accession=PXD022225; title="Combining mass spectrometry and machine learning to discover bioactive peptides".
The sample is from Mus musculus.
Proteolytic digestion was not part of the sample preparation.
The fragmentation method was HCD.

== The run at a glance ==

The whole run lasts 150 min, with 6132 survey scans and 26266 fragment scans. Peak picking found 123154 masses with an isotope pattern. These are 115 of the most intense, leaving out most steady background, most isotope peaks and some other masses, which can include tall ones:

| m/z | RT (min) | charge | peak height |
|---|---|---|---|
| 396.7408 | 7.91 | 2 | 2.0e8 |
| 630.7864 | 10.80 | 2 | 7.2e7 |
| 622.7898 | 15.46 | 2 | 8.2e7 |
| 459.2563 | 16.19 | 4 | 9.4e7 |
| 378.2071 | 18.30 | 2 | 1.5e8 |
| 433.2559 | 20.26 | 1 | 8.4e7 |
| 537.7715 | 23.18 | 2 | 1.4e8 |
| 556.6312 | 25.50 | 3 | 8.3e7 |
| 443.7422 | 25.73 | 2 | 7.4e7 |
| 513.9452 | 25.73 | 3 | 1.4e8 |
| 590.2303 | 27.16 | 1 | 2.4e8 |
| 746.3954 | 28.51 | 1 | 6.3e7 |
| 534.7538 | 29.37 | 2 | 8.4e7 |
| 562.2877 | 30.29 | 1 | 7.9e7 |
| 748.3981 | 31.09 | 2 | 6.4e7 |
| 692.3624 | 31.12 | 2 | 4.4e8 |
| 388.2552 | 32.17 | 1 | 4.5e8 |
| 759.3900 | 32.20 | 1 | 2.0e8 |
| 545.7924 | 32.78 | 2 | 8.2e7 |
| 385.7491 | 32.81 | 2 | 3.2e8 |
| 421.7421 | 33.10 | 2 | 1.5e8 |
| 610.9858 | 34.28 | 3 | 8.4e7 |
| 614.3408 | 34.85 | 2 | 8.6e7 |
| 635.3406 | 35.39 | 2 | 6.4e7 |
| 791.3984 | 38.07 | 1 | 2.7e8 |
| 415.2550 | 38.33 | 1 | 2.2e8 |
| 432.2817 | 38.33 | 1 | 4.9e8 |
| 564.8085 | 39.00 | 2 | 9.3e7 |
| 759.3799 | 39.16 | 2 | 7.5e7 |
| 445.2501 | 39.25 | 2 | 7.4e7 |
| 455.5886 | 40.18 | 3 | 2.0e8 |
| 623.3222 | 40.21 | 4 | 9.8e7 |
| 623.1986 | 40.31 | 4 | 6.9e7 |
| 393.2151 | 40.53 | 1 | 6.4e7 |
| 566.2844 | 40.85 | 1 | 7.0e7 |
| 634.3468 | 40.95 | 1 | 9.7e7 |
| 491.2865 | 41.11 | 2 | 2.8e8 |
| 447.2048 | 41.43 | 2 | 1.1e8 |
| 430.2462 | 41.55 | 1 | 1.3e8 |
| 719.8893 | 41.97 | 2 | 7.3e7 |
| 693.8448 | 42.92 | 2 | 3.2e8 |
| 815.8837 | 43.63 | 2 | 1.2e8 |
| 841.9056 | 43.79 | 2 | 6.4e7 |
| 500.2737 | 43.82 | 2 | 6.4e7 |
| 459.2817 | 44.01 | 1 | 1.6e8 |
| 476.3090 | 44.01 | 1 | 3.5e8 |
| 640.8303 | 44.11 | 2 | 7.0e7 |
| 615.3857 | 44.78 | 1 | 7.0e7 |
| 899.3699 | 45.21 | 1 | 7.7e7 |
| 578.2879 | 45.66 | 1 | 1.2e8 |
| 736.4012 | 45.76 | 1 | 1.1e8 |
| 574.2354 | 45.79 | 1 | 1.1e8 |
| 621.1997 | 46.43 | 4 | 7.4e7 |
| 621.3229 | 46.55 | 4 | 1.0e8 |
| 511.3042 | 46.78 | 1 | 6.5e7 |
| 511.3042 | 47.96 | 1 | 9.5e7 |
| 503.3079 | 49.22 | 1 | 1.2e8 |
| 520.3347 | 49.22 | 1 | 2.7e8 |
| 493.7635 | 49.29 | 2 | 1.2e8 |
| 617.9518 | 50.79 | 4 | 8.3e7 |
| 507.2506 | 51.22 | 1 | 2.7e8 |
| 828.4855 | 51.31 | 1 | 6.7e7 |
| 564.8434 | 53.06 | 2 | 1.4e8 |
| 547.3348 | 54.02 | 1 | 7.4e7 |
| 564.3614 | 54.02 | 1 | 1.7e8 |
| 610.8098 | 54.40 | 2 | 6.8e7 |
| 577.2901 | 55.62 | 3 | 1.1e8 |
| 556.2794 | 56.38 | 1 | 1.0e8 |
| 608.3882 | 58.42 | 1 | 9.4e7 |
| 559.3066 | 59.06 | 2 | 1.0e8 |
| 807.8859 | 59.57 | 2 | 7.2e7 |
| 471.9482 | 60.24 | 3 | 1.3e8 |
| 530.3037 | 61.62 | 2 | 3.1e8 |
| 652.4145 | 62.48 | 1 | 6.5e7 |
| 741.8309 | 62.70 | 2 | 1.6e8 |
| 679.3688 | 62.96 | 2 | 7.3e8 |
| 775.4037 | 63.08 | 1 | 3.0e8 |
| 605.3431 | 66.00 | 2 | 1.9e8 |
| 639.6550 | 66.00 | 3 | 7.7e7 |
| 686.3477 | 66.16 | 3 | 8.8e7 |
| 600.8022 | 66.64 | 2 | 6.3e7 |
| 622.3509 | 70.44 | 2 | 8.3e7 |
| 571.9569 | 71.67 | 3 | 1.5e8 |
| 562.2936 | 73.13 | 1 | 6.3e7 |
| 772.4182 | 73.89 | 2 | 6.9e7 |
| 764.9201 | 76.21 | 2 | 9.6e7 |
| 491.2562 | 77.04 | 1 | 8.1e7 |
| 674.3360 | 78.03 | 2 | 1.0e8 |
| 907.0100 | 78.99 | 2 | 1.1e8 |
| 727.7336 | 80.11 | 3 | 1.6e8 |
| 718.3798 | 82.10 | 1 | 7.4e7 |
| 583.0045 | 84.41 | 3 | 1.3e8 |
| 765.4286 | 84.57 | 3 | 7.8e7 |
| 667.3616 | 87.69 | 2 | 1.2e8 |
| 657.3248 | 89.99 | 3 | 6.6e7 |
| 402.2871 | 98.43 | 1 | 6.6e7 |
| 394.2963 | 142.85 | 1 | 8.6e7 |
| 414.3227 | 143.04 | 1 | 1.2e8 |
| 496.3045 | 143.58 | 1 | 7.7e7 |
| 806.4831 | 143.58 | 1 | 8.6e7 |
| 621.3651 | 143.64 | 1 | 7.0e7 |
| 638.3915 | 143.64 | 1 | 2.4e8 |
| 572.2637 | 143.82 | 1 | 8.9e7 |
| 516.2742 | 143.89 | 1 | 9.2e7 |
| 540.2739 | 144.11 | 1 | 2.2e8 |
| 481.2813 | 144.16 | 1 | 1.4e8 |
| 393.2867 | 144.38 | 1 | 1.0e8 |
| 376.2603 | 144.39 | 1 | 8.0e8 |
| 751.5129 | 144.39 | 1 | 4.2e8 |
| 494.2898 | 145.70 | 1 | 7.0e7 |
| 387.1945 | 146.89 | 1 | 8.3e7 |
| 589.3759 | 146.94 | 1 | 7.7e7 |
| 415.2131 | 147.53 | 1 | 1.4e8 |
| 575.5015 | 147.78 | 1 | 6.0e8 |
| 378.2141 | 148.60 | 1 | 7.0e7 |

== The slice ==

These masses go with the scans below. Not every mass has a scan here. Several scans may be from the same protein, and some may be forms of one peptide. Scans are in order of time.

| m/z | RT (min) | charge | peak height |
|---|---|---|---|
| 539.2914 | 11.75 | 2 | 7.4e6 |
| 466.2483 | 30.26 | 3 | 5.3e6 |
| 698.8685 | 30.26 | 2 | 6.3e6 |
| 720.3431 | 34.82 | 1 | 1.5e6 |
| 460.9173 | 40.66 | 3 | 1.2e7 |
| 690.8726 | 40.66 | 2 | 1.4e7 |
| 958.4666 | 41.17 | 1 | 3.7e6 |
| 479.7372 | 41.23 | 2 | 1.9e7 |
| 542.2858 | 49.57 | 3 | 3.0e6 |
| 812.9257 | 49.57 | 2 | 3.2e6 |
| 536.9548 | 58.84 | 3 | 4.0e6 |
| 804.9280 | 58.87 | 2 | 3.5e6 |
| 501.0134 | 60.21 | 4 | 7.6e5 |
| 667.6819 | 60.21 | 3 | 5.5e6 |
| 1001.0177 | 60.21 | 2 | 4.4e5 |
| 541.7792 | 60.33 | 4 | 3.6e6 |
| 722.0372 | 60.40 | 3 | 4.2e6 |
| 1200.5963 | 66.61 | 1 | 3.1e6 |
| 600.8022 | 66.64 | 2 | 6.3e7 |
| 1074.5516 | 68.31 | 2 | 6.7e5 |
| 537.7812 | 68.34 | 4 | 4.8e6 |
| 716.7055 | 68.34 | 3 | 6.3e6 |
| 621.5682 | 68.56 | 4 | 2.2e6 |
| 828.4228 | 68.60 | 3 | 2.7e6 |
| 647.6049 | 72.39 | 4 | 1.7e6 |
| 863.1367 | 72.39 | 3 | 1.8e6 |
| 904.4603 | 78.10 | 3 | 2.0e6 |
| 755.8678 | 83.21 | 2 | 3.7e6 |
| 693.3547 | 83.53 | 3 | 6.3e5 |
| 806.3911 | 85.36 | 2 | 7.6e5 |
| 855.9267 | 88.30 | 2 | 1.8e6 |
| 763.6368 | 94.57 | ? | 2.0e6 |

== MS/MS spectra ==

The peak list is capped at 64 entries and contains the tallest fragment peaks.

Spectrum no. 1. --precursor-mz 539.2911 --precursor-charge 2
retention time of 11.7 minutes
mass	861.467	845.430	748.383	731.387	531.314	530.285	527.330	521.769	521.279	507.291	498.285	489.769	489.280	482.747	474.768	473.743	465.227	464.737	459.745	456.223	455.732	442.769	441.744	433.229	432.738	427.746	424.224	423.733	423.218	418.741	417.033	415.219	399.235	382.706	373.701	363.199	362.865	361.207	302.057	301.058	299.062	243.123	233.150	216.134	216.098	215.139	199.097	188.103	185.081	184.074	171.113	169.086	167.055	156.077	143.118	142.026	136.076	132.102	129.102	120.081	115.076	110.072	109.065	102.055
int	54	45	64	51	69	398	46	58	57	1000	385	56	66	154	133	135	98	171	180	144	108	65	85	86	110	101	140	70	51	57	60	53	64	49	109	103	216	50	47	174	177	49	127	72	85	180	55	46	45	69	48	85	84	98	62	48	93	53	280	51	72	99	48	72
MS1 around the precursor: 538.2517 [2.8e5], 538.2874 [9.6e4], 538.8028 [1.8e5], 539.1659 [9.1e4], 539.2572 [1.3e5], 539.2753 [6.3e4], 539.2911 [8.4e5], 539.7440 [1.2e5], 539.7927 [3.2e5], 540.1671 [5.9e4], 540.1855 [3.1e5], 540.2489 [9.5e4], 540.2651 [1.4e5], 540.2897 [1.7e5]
Potential peptides:
- ELRKGM[Oxidation]NTL, probability 0.99
Labelled peaks:
| m/z | ion |
|---|---|
| 102.055 | a(1) |
| 132.102 | y(1) |
| 215.139 | a(2) |
| 233.150 | y(2) |
| 399.235 | b(3) |
| 423.218 | b(7)++ |
| 442.769 | y(8)-CH4SO++ |
| 464.737 | b(8)-H2O++ |
| 465.227 | b(8)-NH3++ |
| 473.743 | b(8)++ |
| 474.768 | y(8)++ |
| 507.291 | prec-CH4SO++ |
| 527.330 | b(4) |
| 530.285 | prec-H2O++ |
| 731.387 | b(6) |
| 845.430 | b(7) |

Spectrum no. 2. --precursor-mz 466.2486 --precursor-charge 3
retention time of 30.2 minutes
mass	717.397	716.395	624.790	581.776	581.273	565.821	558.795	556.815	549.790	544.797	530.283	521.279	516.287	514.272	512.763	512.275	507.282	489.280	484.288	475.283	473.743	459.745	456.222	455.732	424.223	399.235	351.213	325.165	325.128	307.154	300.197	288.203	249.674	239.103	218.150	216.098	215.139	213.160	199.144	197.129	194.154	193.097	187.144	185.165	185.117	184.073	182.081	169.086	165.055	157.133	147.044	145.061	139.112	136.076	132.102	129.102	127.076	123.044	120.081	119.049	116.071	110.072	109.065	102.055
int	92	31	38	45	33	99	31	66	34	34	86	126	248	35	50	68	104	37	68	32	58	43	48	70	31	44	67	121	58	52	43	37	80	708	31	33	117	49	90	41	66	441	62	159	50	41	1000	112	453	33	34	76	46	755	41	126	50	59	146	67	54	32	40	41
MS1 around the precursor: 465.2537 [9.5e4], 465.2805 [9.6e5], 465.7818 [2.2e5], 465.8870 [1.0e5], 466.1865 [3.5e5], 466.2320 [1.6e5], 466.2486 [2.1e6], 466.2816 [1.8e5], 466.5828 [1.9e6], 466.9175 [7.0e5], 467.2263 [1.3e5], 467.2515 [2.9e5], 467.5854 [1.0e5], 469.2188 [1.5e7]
Potential peptides:
- ELRKGM[Oxidation]NTLVGY, probability 0.90
Labelled peaks:
| m/z | ion |
|---|---|
| 102.055 | a(1) |
| 136.076 | imm(Y) |
| 182.081 | y(1) |
| 185.165 | internal LV-CO |
| 213.160 | internal LV |
| 215.139 | a(2) |
| 216.098 | internal NT |
| 239.103 | y(2) |
| 399.235 | b(3) |
| 473.743 | b(8)++ |
| 521.279 | b(9)-H2O++ |
| 530.283 | b(9)++ |

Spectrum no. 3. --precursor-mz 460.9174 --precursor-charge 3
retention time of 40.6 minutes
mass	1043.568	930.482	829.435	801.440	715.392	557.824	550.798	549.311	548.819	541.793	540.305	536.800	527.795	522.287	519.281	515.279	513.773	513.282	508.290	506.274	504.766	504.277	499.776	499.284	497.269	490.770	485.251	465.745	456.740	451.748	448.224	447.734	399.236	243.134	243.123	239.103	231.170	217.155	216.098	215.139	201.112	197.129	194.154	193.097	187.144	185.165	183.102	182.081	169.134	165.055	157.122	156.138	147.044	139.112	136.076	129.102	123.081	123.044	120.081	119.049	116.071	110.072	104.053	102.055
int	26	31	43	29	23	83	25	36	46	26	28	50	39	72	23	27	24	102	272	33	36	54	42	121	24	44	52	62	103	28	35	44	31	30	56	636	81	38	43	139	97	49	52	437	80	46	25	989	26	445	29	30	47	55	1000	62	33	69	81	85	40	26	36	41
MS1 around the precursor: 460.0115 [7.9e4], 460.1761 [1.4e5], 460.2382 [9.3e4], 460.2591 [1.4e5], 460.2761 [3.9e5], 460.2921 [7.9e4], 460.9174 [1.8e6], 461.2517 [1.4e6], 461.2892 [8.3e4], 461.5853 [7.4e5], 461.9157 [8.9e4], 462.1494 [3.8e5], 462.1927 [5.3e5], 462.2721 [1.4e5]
Against scan 2, the neutral mass is about 15.99 Da lighter. Shared peaks include that scan's b(3), y(1) and y(2). Shifted by that mass, divided by the ion's charge: that scan's b(8)++ to 465.745, b(9)++ to 522.287.
Potential peptides:
- ELRKGMNTLVGY, probability 0.99
Labelled peaks:
| m/z | ion |
|---|---|
| 102.055 | a(1) |
| 104.053 | imm(M) |
| 136.076 | imm(Y) |
| 182.081 | y(1) |
| 215.139 | a(2) |
| 216.098 | internal NT |
| 239.103 | y(2) |
| 243.134 | b(2) |
| 399.236 | b(3) |
| 456.740 | b(8)-H2O++ |
| 465.745 | b(8)++ |
| 513.282 | b(9)-H2O++ |
| 513.773 | b(9)-NH3++ |
| 522.287 | b(9)++ |
| 715.392 | b(6) |
| 801.440 | a(7) |
| 829.435 | b(7) |
| 930.482 | b(8) |
| 1043.568 | b(9) |

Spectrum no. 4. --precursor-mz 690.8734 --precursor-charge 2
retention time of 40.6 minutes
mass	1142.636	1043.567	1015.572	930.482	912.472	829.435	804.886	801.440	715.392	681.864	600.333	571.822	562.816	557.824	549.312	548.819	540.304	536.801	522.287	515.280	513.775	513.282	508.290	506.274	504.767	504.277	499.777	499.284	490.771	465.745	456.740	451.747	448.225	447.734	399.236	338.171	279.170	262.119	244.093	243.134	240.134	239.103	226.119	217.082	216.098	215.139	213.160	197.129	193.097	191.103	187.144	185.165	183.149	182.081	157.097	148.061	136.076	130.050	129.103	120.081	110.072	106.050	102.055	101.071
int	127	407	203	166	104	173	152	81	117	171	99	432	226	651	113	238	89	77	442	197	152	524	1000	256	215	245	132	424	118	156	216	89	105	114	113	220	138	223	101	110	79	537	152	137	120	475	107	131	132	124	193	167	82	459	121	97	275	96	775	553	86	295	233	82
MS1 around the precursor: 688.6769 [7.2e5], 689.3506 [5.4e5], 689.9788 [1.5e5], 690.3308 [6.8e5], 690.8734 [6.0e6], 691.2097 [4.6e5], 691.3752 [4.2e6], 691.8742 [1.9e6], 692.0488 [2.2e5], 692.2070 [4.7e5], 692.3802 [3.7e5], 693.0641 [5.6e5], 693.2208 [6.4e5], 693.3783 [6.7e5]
The same neutral mass as scan 3, at another charge and at about the same time. Shared peaks include scan 3's b(6), b(7), b(8), b(8)++, b(9), b(9)++, y(1) and y(2).
Potential peptides:
- ELRKGMNTLVGY, probability 0.99
Labelled peaks:
| m/z | ion |
|---|---|
| 102.055 | a(1) |
| 129.103 | internal VG-CO |
| 136.076 | imm(Y) |
| 157.097 | internal VG |
| 182.081 | y(1) |
| 185.165 | internal LV-CO |
| 213.160 | internal LV |
| 215.139 | a(2) |
| 216.098 | internal NT |
| 239.103 | y(2) |
| 243.134 | b(2) |
| 338.171 | y(3) |
| 399.236 | b(3) |
| 456.740 | b(8)-H2O++ |
| 465.745 | b(8)++ |
| 513.282 | b(9)-H2O++ |
| 513.775 | b(9)-NH3++ |
| 522.287 | b(9)++ |
| 562.816 | b(10)-H2O++ |
| 571.822 | b(10)++ |
| 600.333 | b(11)++ |
| 681.864 | prec-H2O++ |
| 715.392 | b(6) |
| 801.440 | a(7) |
| 829.435 | b(7) |
| 912.472 | b(8)-H2O |
| 930.482 | b(8) |
| 1015.572 | a(9) |
| 1043.567 | b(9) |
| 1142.636 | b(10) |

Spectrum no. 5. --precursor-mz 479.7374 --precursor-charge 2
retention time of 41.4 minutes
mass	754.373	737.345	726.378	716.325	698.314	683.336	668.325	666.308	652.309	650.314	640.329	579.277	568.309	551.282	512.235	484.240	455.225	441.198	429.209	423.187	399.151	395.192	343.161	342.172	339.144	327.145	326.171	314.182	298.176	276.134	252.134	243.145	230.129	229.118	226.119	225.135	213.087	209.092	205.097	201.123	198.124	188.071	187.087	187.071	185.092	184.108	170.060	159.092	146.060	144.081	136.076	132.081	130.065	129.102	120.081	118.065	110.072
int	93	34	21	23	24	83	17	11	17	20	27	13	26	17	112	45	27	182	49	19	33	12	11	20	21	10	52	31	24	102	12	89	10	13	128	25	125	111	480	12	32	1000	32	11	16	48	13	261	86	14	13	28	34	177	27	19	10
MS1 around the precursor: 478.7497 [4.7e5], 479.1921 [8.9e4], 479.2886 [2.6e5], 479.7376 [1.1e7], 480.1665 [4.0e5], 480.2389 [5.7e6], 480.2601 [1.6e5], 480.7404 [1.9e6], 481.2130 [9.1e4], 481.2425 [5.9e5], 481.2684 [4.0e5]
Potential peptides:
- NKPDIDAW, probability 0.99
Labelled peaks:
| m/z | ion |
|---|---|
| 159.092 | imm(W) |
| 187.087 | y(1)-H2O |
| 205.097 | y(1) |
| 225.135 | b(2)-H2O |
| 226.119 | b(2)-NH3 |
| 243.145 | b(2) |
| 276.134 | y(2) |
| 326.171 | internal PDI |
| 342.172 | b(6)++ |
| 441.198 | internal PDID |
| 455.225 | b(4) |
| 512.235 | internal PDIDA |
| 551.282 | b(5)-NH3 |
| 568.309 | b(5) |
| 666.308 | b(6)-NH3 |
| 683.336 | b(6) |
| 698.314 | y(6)-H2O |
| 716.325 | y(6) |
| 726.378 | a(7) |
| 737.345 | b(7)-NH3 |
| 754.373 | b(7) |

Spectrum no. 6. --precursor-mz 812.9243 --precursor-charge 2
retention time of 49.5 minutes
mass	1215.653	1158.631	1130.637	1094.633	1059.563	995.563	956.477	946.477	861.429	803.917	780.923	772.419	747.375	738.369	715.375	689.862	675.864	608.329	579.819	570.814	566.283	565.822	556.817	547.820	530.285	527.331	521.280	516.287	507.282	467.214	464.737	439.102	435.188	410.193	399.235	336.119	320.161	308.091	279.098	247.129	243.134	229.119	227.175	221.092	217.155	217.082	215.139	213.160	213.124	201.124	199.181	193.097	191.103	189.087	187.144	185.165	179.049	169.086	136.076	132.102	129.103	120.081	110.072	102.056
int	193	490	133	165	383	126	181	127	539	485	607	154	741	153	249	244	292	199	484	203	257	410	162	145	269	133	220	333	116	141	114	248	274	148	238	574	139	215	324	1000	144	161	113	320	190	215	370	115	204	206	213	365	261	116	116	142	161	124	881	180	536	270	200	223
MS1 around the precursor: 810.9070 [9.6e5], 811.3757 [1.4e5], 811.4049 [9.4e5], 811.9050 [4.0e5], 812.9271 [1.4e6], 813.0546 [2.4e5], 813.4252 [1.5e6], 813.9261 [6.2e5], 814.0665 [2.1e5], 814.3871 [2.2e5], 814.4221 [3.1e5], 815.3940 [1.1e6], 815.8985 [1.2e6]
Compared with scan 2, this peptide measures about 228.11 Da heavier. Shared peaks include scan 2's b(3) and b(9)++. Moved by the same mass: that scan's y(1) to 410.193 (y(3) here), y(2) to 467.214 (y(4) here).
Potential peptides:
- ELRKGM[Oxidation]NTLVGYDL, probability 0.99
Labelled peaks:
| m/z | ion |
|---|---|
| 102.056 | a(1) |
| 132.102 | y(1) |
| 136.076 | imm(Y) |
| 185.165 | internal LV-CO |
| 193.097 | internal GY-CO |
| 213.160 | internal LV |
| 215.139 | a(2) |
| 221.092 | internal GY |
| 229.119 | y(2)-H2O |
| 243.134 | b(2) |
| 247.129 | y(2) |
| 279.098 | internal YD |
| 320.161 | internal VGY |
| 336.119 | internal GYD |
| 399.235 | b(3) |
| 410.193 | y(3) |
| 435.188 | internal VGYD |
| 464.737 | b(8)-H2O++ |
| 467.214 | y(4) |
| 521.280 | b(9)-H2O++ |
| 527.331 | b(4) |
| 530.285 | b(9)++ |
| 566.283 | y(5) |
| 570.814 | b(10)-H2O++ |
| 579.819 | b(10)++ |
| 608.329 | b(11)++ |
| 689.862 | b(12)++ |
| 738.369 | b(13)-H2O++ |
| 747.375 | b(13)++ |
| 780.923 | prec-CH4SO++ |
| 803.917 | prec-H2O++ |
| 946.477 | b(8) |
| 995.563 | b(9)-CH4SO |
| 1059.563 | b(9) |
| 1094.633 | b(10)-CH4SO |
| 1130.637 | a(10) |
| 1158.631 | b(10) |
| 1215.653 | b(11) |

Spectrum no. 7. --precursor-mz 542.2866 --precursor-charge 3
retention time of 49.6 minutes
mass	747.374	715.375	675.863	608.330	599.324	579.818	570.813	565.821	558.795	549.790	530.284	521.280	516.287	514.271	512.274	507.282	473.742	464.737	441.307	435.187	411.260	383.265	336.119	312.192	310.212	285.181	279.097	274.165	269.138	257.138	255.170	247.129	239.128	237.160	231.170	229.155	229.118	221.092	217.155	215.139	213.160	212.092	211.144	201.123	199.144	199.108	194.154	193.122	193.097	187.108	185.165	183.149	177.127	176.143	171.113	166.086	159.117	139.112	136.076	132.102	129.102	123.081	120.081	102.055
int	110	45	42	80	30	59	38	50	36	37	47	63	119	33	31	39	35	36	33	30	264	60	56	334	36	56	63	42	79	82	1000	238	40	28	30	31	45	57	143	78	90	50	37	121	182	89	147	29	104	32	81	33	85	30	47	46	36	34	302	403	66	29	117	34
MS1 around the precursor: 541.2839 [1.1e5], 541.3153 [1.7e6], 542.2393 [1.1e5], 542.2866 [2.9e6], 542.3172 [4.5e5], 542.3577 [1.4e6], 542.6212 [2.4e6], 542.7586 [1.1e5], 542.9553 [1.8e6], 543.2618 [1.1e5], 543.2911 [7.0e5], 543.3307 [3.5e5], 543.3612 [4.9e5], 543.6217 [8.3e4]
Same neutral mass as scan 6, in a different charge state and at about the same time. Recurring here: that scan's b(9)++, b(10)++, b(11)++, b(13)++, y(1) and y(2).
Potential peptides:
- ELRKGM[Oxidation]NTLVGYDL, probability 0.90
Labelled peaks:
| m/z | ion |
|---|---|
| 102.055 | a(1) |
| 132.102 | y(1) |
| 136.076 | imm(Y) |
| 215.139 | a(2) |
| 229.118 | y(2)-H2O |
| 247.129 | y(2) |
| 336.119 | internal GYD |
| 435.187 | internal VGYD |
| 464.737 | b(8)-H2O++ |
| 473.742 | b(8)++ |
| 521.280 | b(9)-H2O++ |
| 530.284 | b(9)++ |
| 570.813 | b(10)-H2O++ |
| 579.818 | b(10)++ |
| 599.324 | b(11)-H2O++ |
| 608.330 | b(11)++ |
| 747.374 | b(13)++ |

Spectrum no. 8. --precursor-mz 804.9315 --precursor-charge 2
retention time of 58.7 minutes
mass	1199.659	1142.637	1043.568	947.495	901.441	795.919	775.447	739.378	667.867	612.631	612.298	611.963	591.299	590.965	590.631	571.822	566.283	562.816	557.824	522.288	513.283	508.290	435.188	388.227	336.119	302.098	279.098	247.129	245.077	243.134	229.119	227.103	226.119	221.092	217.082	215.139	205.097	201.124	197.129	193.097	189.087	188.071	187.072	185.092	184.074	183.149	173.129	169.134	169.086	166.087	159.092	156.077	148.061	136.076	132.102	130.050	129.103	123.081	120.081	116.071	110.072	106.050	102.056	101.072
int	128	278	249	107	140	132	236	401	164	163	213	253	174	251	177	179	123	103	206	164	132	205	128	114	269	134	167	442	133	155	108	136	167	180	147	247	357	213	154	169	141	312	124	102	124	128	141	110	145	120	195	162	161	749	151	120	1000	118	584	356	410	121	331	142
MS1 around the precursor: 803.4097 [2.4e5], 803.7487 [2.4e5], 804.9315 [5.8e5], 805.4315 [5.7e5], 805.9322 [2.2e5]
Compared with scan 6, this peptide measures about 15.99 Da lighter. Recurring here: that scan's b(2), y(1), y(2) and y(5). Shifted by that mass, divided by the ion's charge: scan 6's b(9) to 1043.568, b(9)++ to 522.288, b(10) to 1142.637, b(10)++ to 571.822, b(11) to 1199.659.
Potential peptides:
- ELRKGMNTLVGYDL, probability 0.90
Labelled peaks:
| m/z | ion |
|---|---|
| 102.056 | a(1) |
| 132.102 | y(1) |
| 136.076 | imm(Y) |
| 215.139 | a(2) |
| 229.119 | y(2)-H2O |
| 243.134 | b(2) |
| 247.129 | y(2) |
| 336.119 | internal GYD |
| 435.188 | internal VGYD |
| 513.283 | b(9)-H2O++ |
| 522.288 | b(9)++ |
| 562.816 | b(10)-H2O++ |
| 566.283 | y(5) |
| 571.822 | b(10)++ |
| 739.378 | b(13)++ |
| 795.919 | prec-H2O++ |
| 1043.568 | b(9) |
| 1142.637 | b(10) |
| 1199.659 | b(11) |

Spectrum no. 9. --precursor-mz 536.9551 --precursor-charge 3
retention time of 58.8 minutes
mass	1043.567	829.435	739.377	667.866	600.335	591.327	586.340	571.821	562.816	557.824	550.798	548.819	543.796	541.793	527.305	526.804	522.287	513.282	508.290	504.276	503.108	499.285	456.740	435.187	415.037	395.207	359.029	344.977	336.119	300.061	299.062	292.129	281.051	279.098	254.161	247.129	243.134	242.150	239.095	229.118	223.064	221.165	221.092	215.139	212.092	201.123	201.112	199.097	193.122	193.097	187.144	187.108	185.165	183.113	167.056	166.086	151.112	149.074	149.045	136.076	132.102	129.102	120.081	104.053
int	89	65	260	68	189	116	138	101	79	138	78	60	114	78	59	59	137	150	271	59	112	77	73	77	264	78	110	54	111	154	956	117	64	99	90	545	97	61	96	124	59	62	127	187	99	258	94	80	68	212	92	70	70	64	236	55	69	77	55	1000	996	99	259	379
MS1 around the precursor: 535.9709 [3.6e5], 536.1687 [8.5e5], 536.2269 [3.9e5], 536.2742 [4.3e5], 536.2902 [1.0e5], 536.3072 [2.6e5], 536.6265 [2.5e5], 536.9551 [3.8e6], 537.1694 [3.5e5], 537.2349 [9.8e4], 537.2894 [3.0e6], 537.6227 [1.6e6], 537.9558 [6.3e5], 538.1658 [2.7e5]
The same neutral mass as scan 8, in a different charge state and at about the same time. Recurring here: that scan's b(2), b(9), b(9)++, b(10)++, b(13)++, y(1) and y(2).
Potential peptides:
- ELRKGMNTLVGYDL, probability 0.99
Labelled peaks:
| m/z | ion |
|---|---|
| 104.053 | imm(M) |
| 132.102 | y(1) |
| 136.076 | imm(Y) |
| 193.097 | internal GY-CO |
| 215.139 | a(2) |
| 221.092 | internal GY |
| 229.118 | y(2)-H2O |
| 243.134 | b(2) |
| 247.129 | y(2) |
| 279.098 | internal YD |
| 336.119 | internal GYD |
| 435.187 | internal VGYD |
| 456.740 | b(8)-H2O++ |
| 513.282 | b(9)-H2O++ |
| 522.287 | b(9)++ |
| 562.816 | b(10)-H2O++ |
| 571.821 | b(10)++ |
| 591.327 | b(11)-H2O++ |
| 600.335 | b(11)++ |
| 739.377 | b(13)++ |
| 829.435 | b(7) |
| 1043.567 | b(9) |

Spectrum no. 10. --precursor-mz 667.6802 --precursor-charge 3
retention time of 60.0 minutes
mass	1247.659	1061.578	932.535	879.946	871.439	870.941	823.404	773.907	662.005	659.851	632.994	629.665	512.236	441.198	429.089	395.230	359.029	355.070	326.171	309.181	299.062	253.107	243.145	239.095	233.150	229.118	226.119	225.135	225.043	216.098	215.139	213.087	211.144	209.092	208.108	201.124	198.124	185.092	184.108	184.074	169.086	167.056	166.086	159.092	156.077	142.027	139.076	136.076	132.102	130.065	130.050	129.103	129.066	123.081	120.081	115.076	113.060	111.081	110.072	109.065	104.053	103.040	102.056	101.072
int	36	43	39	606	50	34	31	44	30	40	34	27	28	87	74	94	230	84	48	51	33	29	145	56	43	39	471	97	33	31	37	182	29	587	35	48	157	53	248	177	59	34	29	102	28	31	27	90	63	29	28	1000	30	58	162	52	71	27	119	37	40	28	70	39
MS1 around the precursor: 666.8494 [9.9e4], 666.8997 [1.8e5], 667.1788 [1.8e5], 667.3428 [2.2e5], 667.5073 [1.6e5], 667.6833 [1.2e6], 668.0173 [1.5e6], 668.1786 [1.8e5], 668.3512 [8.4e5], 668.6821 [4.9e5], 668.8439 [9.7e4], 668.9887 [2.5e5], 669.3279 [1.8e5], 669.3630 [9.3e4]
Potential peptides:
- NKPDIDAWELRKGMNTL, probability 0.99
Labelled peaks:
| m/z | ion |
|---|---|
| 102.056 | imm(E) |
| 104.053 | imm(M) |
| 132.102 | y(1) |
| 159.092 | imm(W) |
| 215.139 | y(2)-H2O |
| 225.135 | b(2)-H2O |
| 226.119 | b(2)-NH3 |
| 233.150 | y(2) |
| 243.145 | b(2) |
| 326.171 | internal PDI |
| 441.198 | internal PDID |
| 512.236 | internal PDIDA |
| 629.665 | y(16)+++ |
| 659.851 | y(11)++ |
| 662.005 | prec-NH3+++ |
| 773.907 | y(13)++ |
| 870.941 | y(15)-H2O++ |
| 871.439 | y(15)-NH3++ |
| 879.946 | y(15)++ |
| 932.535 | y(8) |
| 1061.578 | y(9) |
| 1247.659 | y(10) |

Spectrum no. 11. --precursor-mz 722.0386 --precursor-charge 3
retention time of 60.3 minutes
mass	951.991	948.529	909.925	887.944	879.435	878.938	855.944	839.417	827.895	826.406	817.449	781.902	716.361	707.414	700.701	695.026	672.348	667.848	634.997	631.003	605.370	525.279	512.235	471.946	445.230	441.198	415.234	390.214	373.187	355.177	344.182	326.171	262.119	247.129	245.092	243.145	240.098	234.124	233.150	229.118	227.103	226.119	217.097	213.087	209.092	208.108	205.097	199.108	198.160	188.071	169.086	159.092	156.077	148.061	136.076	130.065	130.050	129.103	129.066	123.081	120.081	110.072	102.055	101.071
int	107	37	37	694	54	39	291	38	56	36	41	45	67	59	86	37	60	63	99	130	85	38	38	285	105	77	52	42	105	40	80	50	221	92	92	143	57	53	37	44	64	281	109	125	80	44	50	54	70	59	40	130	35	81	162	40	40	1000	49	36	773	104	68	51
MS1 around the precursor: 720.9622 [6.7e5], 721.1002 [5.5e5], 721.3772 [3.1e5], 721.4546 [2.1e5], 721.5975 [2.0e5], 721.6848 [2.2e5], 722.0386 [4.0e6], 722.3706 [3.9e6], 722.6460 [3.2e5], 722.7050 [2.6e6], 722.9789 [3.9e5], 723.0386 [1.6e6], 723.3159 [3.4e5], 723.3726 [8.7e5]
Potential peptides:
- FNKPDIDAWELRKGM[Oxidation]NTL, probability 0.90
Labelled peaks:
| m/z | ion |
|---|---|
| 102.055 | imm(E) |
| 120.081 | imm(F) |
| 159.092 | imm(W) |
| 233.150 | y(2) |
| 234.124 | a(2) |
| 245.092 | b(2)-NH3 |
| 262.119 | b(2) |
| 326.171 | internal PDI |
| 373.187 | b(3)-NH3 |
| 390.214 | b(3) |
| 441.198 | internal PDID |
| 512.235 | internal PDIDA |
| 634.997 | y(16)+++ |
| 667.848 | y(11)++ |
| 700.701 | prec-CH4SO+++ |
| 716.361 | prec-NH3+++ |
| 781.902 | y(13)++ |
| 839.417 | y(14)++ |
| 855.944 | y(15)-CH4SO++ |
| 878.938 | y(15)-H2O++ |
| 879.435 | y(15)-NH3++ |
| 887.944 | y(15)++ |
| 948.529 | y(8) |
| 951.991 | y(16)++ |

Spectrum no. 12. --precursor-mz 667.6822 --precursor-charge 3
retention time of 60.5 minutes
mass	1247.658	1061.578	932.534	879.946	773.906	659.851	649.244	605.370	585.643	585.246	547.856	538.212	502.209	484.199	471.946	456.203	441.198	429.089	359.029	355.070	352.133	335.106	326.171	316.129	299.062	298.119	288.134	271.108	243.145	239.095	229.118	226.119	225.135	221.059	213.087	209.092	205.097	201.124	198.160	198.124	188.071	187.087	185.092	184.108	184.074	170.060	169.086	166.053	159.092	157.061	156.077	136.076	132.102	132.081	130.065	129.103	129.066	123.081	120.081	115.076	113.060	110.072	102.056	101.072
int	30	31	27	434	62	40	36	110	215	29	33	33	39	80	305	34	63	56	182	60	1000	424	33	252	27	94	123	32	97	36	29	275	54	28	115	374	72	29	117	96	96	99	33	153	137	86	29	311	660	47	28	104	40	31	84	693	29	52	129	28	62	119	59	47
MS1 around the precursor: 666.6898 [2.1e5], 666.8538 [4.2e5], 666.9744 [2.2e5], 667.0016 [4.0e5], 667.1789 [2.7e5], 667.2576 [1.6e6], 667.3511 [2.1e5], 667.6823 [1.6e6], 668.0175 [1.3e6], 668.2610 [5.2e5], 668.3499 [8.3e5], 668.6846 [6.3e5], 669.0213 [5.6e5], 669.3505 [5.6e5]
The same precursor as scan 10. Shared peaks include that scan's b(2), y(1), y(8), y(9), y(10), y(11)++, y(13)++ and y(15)++.
Potential peptides:
- NKPDIDAWELRKGMNTL, probability 0.90
Labelled peaks:
| m/z | ion |
|---|---|
| 102.056 | imm(E) |
| 132.102 | y(1) |
| 159.092 | imm(W) |
| 225.135 | b(2)-H2O |
| 226.119 | b(2)-NH3 |
| 243.145 | b(2) |
| 326.171 | internal PDI |
| 441.198 | internal PDID |
| 659.851 | y(11)++ |
| 773.906 | y(13)++ |
| 879.946 | y(15)++ |
| 932.534 | y(8) |
| 1061.578 | y(9) |
| 1247.658 | y(10) |

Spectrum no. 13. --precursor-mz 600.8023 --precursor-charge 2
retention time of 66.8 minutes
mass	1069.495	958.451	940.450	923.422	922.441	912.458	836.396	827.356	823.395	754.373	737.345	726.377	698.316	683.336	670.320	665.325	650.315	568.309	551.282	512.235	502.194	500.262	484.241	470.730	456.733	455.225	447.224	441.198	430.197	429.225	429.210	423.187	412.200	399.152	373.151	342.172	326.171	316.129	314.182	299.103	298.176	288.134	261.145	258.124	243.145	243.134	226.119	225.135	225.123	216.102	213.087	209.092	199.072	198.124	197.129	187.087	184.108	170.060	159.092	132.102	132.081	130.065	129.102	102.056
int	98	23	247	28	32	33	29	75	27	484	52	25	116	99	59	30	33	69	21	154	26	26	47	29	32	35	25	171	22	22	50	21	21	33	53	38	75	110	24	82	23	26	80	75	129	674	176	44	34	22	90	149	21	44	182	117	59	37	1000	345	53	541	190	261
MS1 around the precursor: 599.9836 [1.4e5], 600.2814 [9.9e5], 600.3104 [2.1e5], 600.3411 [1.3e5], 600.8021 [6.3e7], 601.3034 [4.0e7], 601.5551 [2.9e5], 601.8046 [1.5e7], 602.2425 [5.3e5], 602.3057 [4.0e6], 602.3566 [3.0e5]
Compared with scan 5, this peptide measures about 242.13 Da heavier. Recurring here: that scan's b(2), b(4), b(5), b(6), b(6)++ and b(7). Moved by the same mass: that scan's y(1) to 447.224 (y(3) here), y(6) to 958.451 (y(8) here).
Potential peptides:
- NKPDIDAWEL, probability 0.99
Labelled peaks:
| m/z | ion |
|---|---|
| 102.056 | imm(E) |
| 132.102 | y(1) |
| 159.092 | imm(W) |
| 213.087 | internal PD |
| 225.135 | b(2)-H2O |
| 226.119 | b(2)-NH3 |
| 243.134 | y(2)-H2O |
| 243.145 | b(2) |
| 258.124 | internal AW |
| 261.145 | y(2) |
| 288.134 | internal WE-CO |
| 316.129 | internal WE |
| 326.171 | internal PDI |
| 342.172 | b(6)++ |
| 373.151 | internal DAW |
| 429.210 | y(3)-H2O |
| 441.198 | internal PDID |
| 447.224 | y(3) |
| 455.225 | b(4) |
| 470.730 | b(8)++ |
| 502.194 | internal DAWE |
| 512.235 | internal PDIDA |
| 551.282 | b(5)-NH3 |
| 568.309 | b(5) |
| 665.325 | b(6)-H2O |
| 683.336 | b(6) |
| 698.316 | internal PDIDAW |
| 726.377 | a(7) |
| 737.345 | b(7)-NH3 |
| 754.373 | b(7) |
| 912.458 | a(8) |
| 922.441 | b(8)-H2O |
| 923.422 | b(8)-NH3 |
| 940.450 | b(8) |
| 958.451 | y(8) |
| 1069.495 | b(9) |

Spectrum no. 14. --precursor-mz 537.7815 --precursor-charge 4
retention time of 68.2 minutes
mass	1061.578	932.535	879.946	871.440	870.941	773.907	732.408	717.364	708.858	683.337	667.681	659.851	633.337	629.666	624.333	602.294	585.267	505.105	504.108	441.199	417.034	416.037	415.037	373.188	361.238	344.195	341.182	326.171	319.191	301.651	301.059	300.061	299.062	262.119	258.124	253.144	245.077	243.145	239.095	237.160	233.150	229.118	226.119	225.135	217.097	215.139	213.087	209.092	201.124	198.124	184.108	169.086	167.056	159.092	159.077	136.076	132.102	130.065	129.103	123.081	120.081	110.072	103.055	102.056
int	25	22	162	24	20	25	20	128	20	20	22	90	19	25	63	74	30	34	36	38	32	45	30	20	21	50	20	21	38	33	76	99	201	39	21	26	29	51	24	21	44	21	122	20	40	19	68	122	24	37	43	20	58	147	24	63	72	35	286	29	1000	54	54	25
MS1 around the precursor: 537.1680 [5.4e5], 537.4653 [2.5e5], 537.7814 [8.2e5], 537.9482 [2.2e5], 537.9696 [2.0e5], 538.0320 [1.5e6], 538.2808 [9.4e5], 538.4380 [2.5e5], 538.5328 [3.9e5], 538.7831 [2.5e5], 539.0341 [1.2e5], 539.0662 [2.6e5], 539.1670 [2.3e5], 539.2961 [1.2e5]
Against scan 11, the neutral mass is about 16.00 Da lighter. Recurring here: scan 11's b(2) and y(2). Moved by the same mass, divided by the ion's charge: scan 11's y(8) to 932.535, y(11)++ to 659.851, y(13)++ to 773.907, y(15)++ to 879.946, y(16)+++ to 629.666.
Potential peptides:
- FNKPDIDAWELRKGMNTL, probability 0.99
Labelled peaks:
| m/z | ion |
|---|---|
| 102.056 | imm(E) |
| 120.081 | imm(F) |
| 132.102 | y(1) |
| 159.092 | imm(W) |
| 201.124 | internal DI-CO |
| 213.087 | internal PD |
| 215.139 | y(2)-H2O |
| 229.118 | internal DI |
| 233.150 | y(2) |
| 243.145 | internal NK |
| 258.124 | internal AW |
| 262.119 | b(2) |
| 301.651 | b(5)++ |
| 326.171 | internal PDI |
| 341.182 | internal KPD |
| 373.188 | b(3)-NH3 |
| 441.199 | internal PDID |
| 585.267 | b(5)-NH3 |
| 602.294 | b(5) |
| 624.333 | y(10)++ |
| 629.666 | y(16)+++ |
| 659.851 | y(11)++ |
| 667.681 | y(17)+++ |
| 708.858 | y(12)-NH3++ |
| 717.364 | y(12)++ |
| 773.907 | y(13)++ |
| 870.941 | y(15)-H2O++ |
| 871.440 | y(15)-NH3++ |
| 879.946 | y(15)++ |
| 932.535 | y(8) |
| 1061.578 | y(9) |

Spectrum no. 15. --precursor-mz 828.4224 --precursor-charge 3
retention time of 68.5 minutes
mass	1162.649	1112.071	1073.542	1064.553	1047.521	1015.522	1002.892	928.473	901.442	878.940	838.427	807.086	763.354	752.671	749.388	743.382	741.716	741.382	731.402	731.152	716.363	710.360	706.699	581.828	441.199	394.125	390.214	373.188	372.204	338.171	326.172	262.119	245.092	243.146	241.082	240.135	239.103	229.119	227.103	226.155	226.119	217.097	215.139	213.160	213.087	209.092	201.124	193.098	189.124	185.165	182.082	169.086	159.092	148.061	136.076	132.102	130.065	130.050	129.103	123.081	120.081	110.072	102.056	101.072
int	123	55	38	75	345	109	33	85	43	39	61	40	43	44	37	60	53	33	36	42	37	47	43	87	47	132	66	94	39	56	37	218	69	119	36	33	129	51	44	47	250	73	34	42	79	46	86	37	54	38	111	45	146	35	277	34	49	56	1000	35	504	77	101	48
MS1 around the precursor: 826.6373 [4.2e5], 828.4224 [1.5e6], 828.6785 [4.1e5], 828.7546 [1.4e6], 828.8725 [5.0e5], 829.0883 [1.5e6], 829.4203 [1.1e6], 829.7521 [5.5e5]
Compared with scan 11, the neutral mass is about 319.15 Da heavier. Recurring here: scan 11's b(2) and b(3). Shifted by that mass, divided by the ion's charge: that scan's y(15)++ to 1047.521 (y(18)++ here), y(16)+++ to 741.382 (y(19)+++ here).
Potential peptides:
- FNKPDIDAWELRKGM[Oxidation]NTLVGY, probability 0.90
Labelled peaks:
| m/z | ion |
|---|---|
| 102.056 | imm(E) |
| 120.081 | imm(F) |
| 136.076 | imm(Y) |
| 159.092 | imm(W) |
| 182.082 | y(1) |
| 239.103 | y(2) |
| 245.092 | b(2)-NH3 |
| 262.119 | b(2) |
| 326.172 | internal PDI |
| 338.171 | y(3) |
| 372.204 | b(3)-H2O |
| 373.188 | b(3)-NH3 |
| 390.214 | b(3) |
| 441.199 | internal PDID |
| 741.382 | y(19)+++ |
| 741.716 | y(19)+++ isotope |
| 743.382 | b(12)++ |
| 749.388 | y(7)-CH4SO |
| 807.086 | prec-CH4SO+++ |
| 901.442 | b(8) |
| 1015.522 | y(18)-CH4SO++ |
| 1047.521 | y(18)++ |
| 1073.542 | b(18)++ |

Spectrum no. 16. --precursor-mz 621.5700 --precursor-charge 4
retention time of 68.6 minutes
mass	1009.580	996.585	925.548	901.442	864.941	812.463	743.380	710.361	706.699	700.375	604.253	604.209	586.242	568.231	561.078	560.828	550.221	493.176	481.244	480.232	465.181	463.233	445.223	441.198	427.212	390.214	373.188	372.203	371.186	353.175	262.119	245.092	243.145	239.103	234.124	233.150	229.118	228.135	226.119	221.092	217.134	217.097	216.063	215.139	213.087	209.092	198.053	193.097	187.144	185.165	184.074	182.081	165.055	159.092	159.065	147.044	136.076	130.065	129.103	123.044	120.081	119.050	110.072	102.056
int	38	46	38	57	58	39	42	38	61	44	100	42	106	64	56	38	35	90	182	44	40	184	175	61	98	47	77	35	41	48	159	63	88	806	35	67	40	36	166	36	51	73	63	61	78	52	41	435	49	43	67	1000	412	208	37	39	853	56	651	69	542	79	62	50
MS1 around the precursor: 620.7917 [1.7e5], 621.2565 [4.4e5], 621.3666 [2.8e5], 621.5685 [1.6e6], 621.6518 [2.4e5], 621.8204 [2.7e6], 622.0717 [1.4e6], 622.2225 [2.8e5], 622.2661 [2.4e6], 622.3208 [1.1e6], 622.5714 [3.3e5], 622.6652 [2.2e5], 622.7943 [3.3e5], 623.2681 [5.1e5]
The same neutral mass as scan 15, in a different charge state and at about the same time. The peaks in common include scan 15's b(2), b(3), b(8), b(12)++, y(1) and y(2).
Potential peptides:
- FNKPDIDAWELRKGM[Oxidation]NTLVGY, probability 0.90
Labelled peaks:
| m/z | ion |
|---|---|
| 102.056 | imm(E) |
| 120.081 | imm(F) |
| 136.076 | imm(Y) |
| 159.092 | imm(W) |
| 182.081 | y(1) |
| 187.144 | internal TL-CO |
| 213.087 | internal PD |
| 215.139 | internal TL |
| 221.092 | y(2)-H2O |
| 229.118 | internal DI |
| 234.124 | a(2) |
| 239.103 | y(2) |
| 243.145 | internal NK |
| 245.092 | b(2)-NH3 |
| 262.119 | b(2) |
| 372.203 | b(3)-H2O |
| 373.188 | b(3)-NH3 |
| 390.214 | b(3) |
| 441.198 | internal PDID |
| 743.380 | b(12)++ |
| 901.442 | b(8) |

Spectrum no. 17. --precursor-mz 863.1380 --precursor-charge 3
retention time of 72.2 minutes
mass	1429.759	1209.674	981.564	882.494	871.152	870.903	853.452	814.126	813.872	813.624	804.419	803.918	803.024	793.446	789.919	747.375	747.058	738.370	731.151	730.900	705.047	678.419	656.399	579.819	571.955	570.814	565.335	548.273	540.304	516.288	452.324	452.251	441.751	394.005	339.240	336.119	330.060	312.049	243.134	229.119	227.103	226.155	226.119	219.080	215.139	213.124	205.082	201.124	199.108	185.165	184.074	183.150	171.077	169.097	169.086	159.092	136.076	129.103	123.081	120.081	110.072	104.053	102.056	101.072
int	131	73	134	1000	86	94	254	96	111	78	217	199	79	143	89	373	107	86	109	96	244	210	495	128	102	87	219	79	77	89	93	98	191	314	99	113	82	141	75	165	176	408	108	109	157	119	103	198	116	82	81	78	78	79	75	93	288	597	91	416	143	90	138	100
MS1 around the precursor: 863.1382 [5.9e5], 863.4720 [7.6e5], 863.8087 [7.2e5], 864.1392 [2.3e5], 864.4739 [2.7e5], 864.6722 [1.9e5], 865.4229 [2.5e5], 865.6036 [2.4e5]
Against scan 7, this peptide measures about 962.55 Da heavier. Shared peaks include scan 7's b(10)++ and b(13)++. Moved by the same mass: scan 7's y(2) to 1209.674 (y(11) here).
Potential peptides:
- ELRKGM[Oxidation]NTLVGYDLVPEPKIIDA, probability 0.90
Labelled peaks:
| m/z | ion |
|---|---|
| 102.056 | a(1) |
| 104.053 | imm(M) |
| 136.076 | imm(Y) |
| 205.082 | y(2) |
| 215.139 | a(2) |
| 243.134 | b(2) |
| 336.119 | internal GYD |
| 339.240 | internal PKI |
| 441.751 | y(8)++ |
| 452.251 | internal PEPK |
| 452.324 | internal PKII |
| 565.335 | internal PEPKI |
| 570.814 | b(10)-H2O++ |
| 579.819 | b(10)++ |
| 656.399 | y(6) |
| 678.419 | internal PEPKII |
| 738.370 | b(13)-H2O++ |
| 747.375 | b(13)++ |
| 803.918 | b(14)++ |
| 804.419 | b(14)++ isotope |
| 853.452 | b(15)++ |
| 882.494 | y(8) |
| 981.564 | y(9) |
| 1209.674 | y(11) |
| 1429.759 | y(13) |

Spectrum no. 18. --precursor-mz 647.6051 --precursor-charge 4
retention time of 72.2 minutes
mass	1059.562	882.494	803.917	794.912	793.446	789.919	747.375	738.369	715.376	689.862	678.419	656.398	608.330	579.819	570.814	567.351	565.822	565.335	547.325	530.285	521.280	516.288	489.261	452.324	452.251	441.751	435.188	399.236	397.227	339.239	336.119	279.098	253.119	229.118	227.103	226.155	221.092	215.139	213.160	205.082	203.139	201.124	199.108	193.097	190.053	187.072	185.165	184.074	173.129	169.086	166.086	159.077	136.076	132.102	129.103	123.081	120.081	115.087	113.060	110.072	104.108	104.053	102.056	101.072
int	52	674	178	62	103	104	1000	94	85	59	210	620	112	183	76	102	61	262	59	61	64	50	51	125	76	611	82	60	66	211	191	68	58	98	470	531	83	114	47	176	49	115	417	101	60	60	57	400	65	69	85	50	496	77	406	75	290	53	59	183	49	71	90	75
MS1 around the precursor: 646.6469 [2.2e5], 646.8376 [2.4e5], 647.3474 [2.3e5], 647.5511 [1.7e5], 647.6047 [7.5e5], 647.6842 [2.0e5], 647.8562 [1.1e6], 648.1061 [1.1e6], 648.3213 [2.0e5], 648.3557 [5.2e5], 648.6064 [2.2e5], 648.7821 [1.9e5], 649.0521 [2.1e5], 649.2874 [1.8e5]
The same neutral mass as scan 17, at another charge and at about the same time. Shared peaks include that scan's b(10)++, b(13)++, b(14)++, y(2), y(6), y(8) and y(8)++.
Potential peptides:
- ELRKGM[Oxidation]NTLVGYDLVPEPKIIDA, probability 0.90
Labelled peaks:
| m/z | ion |
|---|---|
| 102.056 | a(1) |
| 104.053 | imm(M) |
| 136.076 | imm(Y) |
| 185.165 | internal LV-CO |
| 187.072 | y(2)-H2O |
| 193.097 | internal GY-CO |
| 199.108 | internal PE-CO |
| 201.124 | internal DL-CO |
| 205.082 | y(2) |
| 213.160 | internal LV |
| 215.139 | a(2) |
| 221.092 | internal GY |
| 226.155 | internal PK |
| 227.103 | internal PE |
| 229.118 | internal DL |
| 279.098 | internal YD |
| 336.119 | internal GYD |
| 339.239 | internal PKI |
| 399.236 | b(3) |
| 435.188 | internal VGYD |
| 441.751 | y(8)++ |
| 452.251 | internal PEPK |
| 452.324 | internal PKII |
| 489.261 | internal RKGM[Oxidation] |
| 521.280 | b(9)-H2O++ |
| 530.285 | b(9)++ |
| 565.335 | internal PEPKI |
| 567.351 | internal PKIID |
| 570.814 | b(10)-H2O++ |
| 579.819 | b(10)++ |
| 608.330 | b(11)++ |
| 656.398 | y(6) |
| 678.419 | internal PEPKII |
| 689.862 | b(12)++ |
| 715.376 | y(13)++ |
| 738.369 | b(13)-H2O++ |
| 747.375 | b(13)++ |
| 794.912 | b(14)-H2O++ |
| 803.917 | b(14)++ |
| 882.494 | y(8) |
| 1059.562 | b(9) |

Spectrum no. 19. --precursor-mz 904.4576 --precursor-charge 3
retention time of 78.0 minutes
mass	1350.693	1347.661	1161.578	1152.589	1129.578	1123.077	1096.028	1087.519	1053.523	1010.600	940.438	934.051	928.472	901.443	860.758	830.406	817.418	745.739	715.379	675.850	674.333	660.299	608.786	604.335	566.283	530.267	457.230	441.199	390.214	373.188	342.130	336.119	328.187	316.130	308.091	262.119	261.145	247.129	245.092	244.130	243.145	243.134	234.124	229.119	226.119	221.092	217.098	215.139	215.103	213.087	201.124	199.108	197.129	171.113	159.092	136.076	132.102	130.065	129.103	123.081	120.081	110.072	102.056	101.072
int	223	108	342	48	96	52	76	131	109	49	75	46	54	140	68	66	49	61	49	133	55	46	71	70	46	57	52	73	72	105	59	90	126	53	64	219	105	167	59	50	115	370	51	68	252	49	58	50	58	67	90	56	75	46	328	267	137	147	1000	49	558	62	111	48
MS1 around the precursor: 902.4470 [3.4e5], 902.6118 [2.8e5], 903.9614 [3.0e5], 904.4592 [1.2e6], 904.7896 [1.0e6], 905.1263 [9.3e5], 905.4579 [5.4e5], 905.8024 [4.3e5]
Relative to scan 16, this peptide measures about 228.10 Da heavier. Shared peaks include that scan's b(2), b(3) and b(8).
Potential peptides:
- FNKPDIDAWELRKGM[Oxidation]NTLVGYDL, probability 0.99
Labelled peaks:
| m/z | ion |
|---|---|
| 102.056 | imm(E) |
| 120.081 | imm(F) |
| 132.102 | y(1) |
| 136.076 | imm(Y) |
| 159.092 | imm(W) |
| 229.119 | y(2)-H2O |
| 234.124 | a(2) |
| 245.092 | b(2)-NH3 |
| 247.129 | y(2) |
| 262.119 | b(2) |
| 336.119 | internal GYD |
| 373.188 | b(3)-NH3 |
| 390.214 | b(3) |
| 441.199 | internal PDID |
| 566.283 | y(5) |
| 608.786 | b(10)++ |
| 715.379 | b(6) |
| 817.418 | y(21)+++ |
| 830.406 | b(7) |
| 901.443 | b(8) |
| 1087.519 | b(9) |
| 1123.077 | b(19)++ |
| 1129.578 | y(20)-CH4SO++ |
| 1161.578 | y(20)++ |

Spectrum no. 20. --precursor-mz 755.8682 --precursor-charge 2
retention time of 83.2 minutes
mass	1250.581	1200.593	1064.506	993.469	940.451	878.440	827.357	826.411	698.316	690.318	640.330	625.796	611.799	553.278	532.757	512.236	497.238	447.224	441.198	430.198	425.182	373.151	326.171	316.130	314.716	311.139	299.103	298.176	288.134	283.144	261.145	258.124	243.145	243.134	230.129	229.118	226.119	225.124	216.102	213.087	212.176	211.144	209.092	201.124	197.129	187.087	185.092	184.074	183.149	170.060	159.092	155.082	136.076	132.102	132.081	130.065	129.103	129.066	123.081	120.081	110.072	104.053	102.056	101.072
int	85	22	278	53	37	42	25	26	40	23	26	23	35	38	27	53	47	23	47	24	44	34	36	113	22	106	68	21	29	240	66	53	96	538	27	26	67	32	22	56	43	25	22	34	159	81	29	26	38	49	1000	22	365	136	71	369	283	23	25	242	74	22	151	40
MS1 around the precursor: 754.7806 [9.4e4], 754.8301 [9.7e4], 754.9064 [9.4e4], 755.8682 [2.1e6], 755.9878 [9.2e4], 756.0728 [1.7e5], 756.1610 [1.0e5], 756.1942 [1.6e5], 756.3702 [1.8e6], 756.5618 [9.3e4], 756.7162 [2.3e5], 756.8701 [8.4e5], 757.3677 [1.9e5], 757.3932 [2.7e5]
Relative to scan 13, this peptide measures about 310.13 Da heavier. The peaks in common include scan 13's y(1), y(2) and y(3). Shifted by that mass, divided by the ion's charge: scan 13's b(2) to 553.278 (b(4) here), b(5) to 878.440 (b(7) here), b(6) to 993.469 (b(8) here), b(6)++ to 497.238 (b(8)++ here), b(7) to 1064.506 (b(9) here).
Potential peptides:
- YFNKPDIDAWEL, probability 0.99
Labelled peaks:
| m/z | ion |
|---|---|
| 102.056 | imm(E) |
| 120.081 | imm(F) |
| 132.102 | y(1) |
| 136.076 | imm(Y) |
| 159.092 | imm(W) |
| 185.092 | internal PD-CO |
| 201.124 | internal DI-CO |
| 213.087 | internal PD |
| 229.118 | internal DI |
| 230.129 | internal AW-CO |
| 243.134 | y(2)-H2O |
| 243.145 | internal NK |
| 258.124 | internal AW |
| 261.145 | y(2) |
| 283.144 | a(2) |
| 288.134 | internal WE-CO |
| 311.139 | b(2) |
| 316.130 | internal WE |
| 326.171 | internal PDI |
| 373.151 | internal DAW |
| 425.182 | b(3) |
| 441.198 | internal PDID |
| 447.224 | y(3) |
| 497.238 | b(8)++ |
| 512.236 | internal PDIDA |
| 532.757 | b(9)++ |
| 553.278 | b(4) |
| 625.796 | b(10)++ |
| 690.318 | b(11)++ |
| 698.316 | internal PDIDAW |
| 878.440 | b(7) |
| 993.469 | b(8) |
| 1064.506 | b(9) |
| 1200.593 | y(10) |
| 1250.581 | b(10) |

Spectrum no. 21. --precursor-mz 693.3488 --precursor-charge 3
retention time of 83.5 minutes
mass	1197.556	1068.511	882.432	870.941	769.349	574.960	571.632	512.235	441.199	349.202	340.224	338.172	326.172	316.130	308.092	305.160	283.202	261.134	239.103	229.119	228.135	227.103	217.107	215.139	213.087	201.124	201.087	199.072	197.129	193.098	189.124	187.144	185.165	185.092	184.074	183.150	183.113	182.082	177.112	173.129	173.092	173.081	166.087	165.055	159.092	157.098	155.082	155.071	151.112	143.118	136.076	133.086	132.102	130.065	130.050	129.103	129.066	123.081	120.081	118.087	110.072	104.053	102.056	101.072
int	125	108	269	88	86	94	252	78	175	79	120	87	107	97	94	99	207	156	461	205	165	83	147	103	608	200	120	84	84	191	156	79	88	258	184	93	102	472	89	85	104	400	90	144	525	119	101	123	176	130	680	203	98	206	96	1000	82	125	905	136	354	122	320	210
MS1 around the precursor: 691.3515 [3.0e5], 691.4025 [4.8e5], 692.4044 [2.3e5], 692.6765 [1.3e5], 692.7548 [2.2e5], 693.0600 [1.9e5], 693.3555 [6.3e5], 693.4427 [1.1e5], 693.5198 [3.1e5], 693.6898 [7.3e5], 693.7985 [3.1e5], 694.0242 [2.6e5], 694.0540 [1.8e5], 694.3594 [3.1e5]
Relative to scan 4, this peptide measures about 697.29 Da heavier. The peaks in common include that scan's y(1), y(2) and y(3). Shifted by that mass, divided by the ion's charge: scan 4's b(9)++ to 870.941 (b(15)++ here).
Potential peptides:
- PDIDAWELRKGMNTLVGY, probability 0.90
Labelled peaks:
| m/z | ion |
|---|---|
| 102.056 | imm(E) |
| 104.053 | imm(M) |
| 136.076 | imm(Y) |
| 159.092 | imm(W) |
| 182.082 | y(1) |
| 185.092 | a(2) |
| 213.087 | b(2) |
| 239.103 | y(2) |
| 326.172 | b(3) |
| 338.172 | y(3) |
| 441.199 | b(4) |
| 512.235 | b(5) |
| 870.941 | b(15)++ |

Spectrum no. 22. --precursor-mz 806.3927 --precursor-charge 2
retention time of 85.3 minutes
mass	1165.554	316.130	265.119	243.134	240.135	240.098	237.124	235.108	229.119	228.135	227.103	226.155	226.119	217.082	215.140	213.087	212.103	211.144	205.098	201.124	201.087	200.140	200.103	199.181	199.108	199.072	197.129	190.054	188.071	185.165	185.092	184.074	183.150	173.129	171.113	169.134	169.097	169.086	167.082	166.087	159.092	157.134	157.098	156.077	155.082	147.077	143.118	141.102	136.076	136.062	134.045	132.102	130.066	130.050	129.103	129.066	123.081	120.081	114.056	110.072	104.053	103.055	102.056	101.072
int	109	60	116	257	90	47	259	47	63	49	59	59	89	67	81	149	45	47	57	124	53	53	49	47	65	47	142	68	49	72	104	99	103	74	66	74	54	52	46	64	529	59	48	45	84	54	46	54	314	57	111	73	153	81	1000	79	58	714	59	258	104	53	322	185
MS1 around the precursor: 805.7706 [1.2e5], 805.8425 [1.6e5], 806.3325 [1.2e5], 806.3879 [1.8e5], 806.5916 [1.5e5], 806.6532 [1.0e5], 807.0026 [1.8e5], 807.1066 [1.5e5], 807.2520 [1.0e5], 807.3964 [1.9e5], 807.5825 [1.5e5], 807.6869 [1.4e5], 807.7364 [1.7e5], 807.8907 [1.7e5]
Potential peptides:
- TYFNKPDIDAWEL, probability 0.90
Labelled peaks:
| m/z | ion |
|---|---|
| 102.056 | imm(E) |
| 120.081 | imm(F) |
| 132.102 | y(1) |
| 136.076 | imm(Y) |
| 159.092 | imm(W) |
| 237.124 | a(2) |
| 243.134 | y(2)-H2O |
| 265.119 | b(2) |
| 1165.554 | b(10) |

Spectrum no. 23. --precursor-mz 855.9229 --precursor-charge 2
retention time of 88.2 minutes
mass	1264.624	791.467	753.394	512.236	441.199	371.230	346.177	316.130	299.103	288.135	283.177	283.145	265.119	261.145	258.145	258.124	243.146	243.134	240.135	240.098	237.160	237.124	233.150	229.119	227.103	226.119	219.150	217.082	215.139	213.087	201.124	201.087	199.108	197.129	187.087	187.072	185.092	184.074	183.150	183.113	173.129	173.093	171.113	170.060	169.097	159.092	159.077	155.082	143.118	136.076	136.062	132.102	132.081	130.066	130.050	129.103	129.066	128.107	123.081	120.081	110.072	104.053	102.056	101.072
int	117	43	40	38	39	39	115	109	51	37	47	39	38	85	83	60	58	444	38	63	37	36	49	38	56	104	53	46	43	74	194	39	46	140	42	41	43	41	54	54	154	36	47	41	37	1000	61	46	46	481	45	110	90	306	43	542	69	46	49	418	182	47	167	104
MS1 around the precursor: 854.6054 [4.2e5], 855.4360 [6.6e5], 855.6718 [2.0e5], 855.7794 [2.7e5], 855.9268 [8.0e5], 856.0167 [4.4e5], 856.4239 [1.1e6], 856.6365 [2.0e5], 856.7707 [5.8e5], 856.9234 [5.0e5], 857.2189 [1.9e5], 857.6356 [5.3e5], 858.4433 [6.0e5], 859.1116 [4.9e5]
Against scan 20, this peptide measures about 200.11 Da heavier. The peaks in common include scan 20's y(1) and y(2). Moved by the same mass: scan 20's b(4) to 753.394 (b(6) here), b(9) to 1264.624 (b(11) here).
Potential peptides:
- VTYFNKPDIDAWEL, probability 0.90
Labelled peaks:
| m/z | ion |
|---|---|
| 102.056 | imm(E) |
| 120.081 | imm(F) |
| 132.102 | y(1) |
| 136.076 | imm(Y) |
| 159.077 | internal DA-CO |
| 159.092 | imm(W) |
| 173.129 | a(2) |
| 183.113 | b(2)-H2O |
| 185.092 | internal PD-CO |
| 187.072 | internal DA |
| 201.124 | b(2) |
| 213.087 | internal PD |
| 229.119 | internal DI |
| 237.124 | internal TY-CO |
| 243.134 | y(2)-H2O |
| 243.146 | internal NK |
| 258.124 | internal AW |
| 261.145 | y(2) |
| 265.119 | internal TY |
| 288.135 | internal WE-CO |
| 316.130 | internal WE |
| 346.177 | b(3)-H2O |
| 441.199 | internal PDID |
| 512.236 | internal PDIDA |
| 753.394 | b(6) |
| 1264.624 | b(11) |

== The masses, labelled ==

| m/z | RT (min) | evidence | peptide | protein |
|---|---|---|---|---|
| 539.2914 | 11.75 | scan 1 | ELRKGM[Oxidation]NTL | Cox5a |
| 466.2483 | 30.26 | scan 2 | ELRKGM[Oxidation]NTLVGY | Cox5a |
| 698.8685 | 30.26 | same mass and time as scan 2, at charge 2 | ELRKGM[Oxidation]NTLVGY | Cox5a |
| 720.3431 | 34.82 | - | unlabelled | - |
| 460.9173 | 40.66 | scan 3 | ELRKGMNTLVGY | Cox5a |
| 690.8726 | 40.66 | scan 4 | ELRKGMNTLVGY | Cox5a |
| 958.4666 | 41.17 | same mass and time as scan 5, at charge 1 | NKPDIDAW | Cox5a |
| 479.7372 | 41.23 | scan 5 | NKPDIDAW | Cox5a |
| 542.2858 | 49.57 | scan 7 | ELRKGM[Oxidation]NTLVGYDL | Cox5a |
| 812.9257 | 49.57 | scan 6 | ELRKGM[Oxidation]NTLVGYDL | Cox5a |
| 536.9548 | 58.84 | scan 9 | ELRKGMNTLVGYDL | Cox5a |
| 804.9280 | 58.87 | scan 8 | ELRKGMNTLVGYDL | Cox5a |
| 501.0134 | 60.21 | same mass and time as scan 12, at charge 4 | NKPDIDAWELRKGMNTL | Cox5a |
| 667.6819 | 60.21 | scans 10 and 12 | NKPDIDAWELRKGMNTL | Cox5a |
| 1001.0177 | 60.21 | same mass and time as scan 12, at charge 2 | NKPDIDAWELRKGMNTL | Cox5a |
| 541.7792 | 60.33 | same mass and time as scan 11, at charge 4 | FNKPDIDAWELRKGM[Oxidation]NTL | Cox5a |
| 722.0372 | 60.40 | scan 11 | FNKPDIDAWELRKGM[Oxidation]NTL | Cox5a |
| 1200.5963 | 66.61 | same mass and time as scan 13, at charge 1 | NKPDIDAWEL | Cox5a |
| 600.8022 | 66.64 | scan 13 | NKPDIDAWEL | Cox5a |
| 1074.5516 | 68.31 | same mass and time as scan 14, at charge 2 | FNKPDIDAWELRKGMNTL | Cox5a |
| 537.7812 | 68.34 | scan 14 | FNKPDIDAWELRKGMNTL | Cox5a |
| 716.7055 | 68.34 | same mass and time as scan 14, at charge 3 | FNKPDIDAWELRKGMNTL | Cox5a |
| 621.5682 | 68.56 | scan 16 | FNKPDIDAWELRKGM[Oxidation]NTLVGY | Cox5a |
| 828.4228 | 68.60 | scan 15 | FNKPDIDAWELRKGM[Oxidation]NTLVGY | Cox5a |
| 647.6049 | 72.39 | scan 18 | ELRKGM[Oxidation]NTLVGYDLVPEPKIIDA | Cox5a |
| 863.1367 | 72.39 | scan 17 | ELRKGM[Oxidation]NTLVGYDLVPEPKIIDA | Cox5a |
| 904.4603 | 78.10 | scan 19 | FNKPDIDAWELRKGM[Oxidation]NTLVGYDL | Cox5a |
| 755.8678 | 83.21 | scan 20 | YFNKPDIDAWEL | Cox5a |
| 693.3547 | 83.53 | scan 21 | PDIDAWELRKGMNTLVGY | Cox5a |
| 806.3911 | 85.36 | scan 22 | TYFNKPDIDAWEL | Cox5a |
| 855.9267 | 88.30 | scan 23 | VTYFNKPDIDAWEL | Cox5a |
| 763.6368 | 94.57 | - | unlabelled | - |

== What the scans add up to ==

- Scans 1, 2, 3, 4, 5, 6, 7, 8, 9, 10, 11, 12, 13, 14, 15, 16, 17, 18, 19, 20, 21, 22 and 23: 14 peptides of Cytochrome c oxidase subunit 5A, mitochondrial (Cox5a, P12787). These scans cover residues 53-87 of its 146 residues.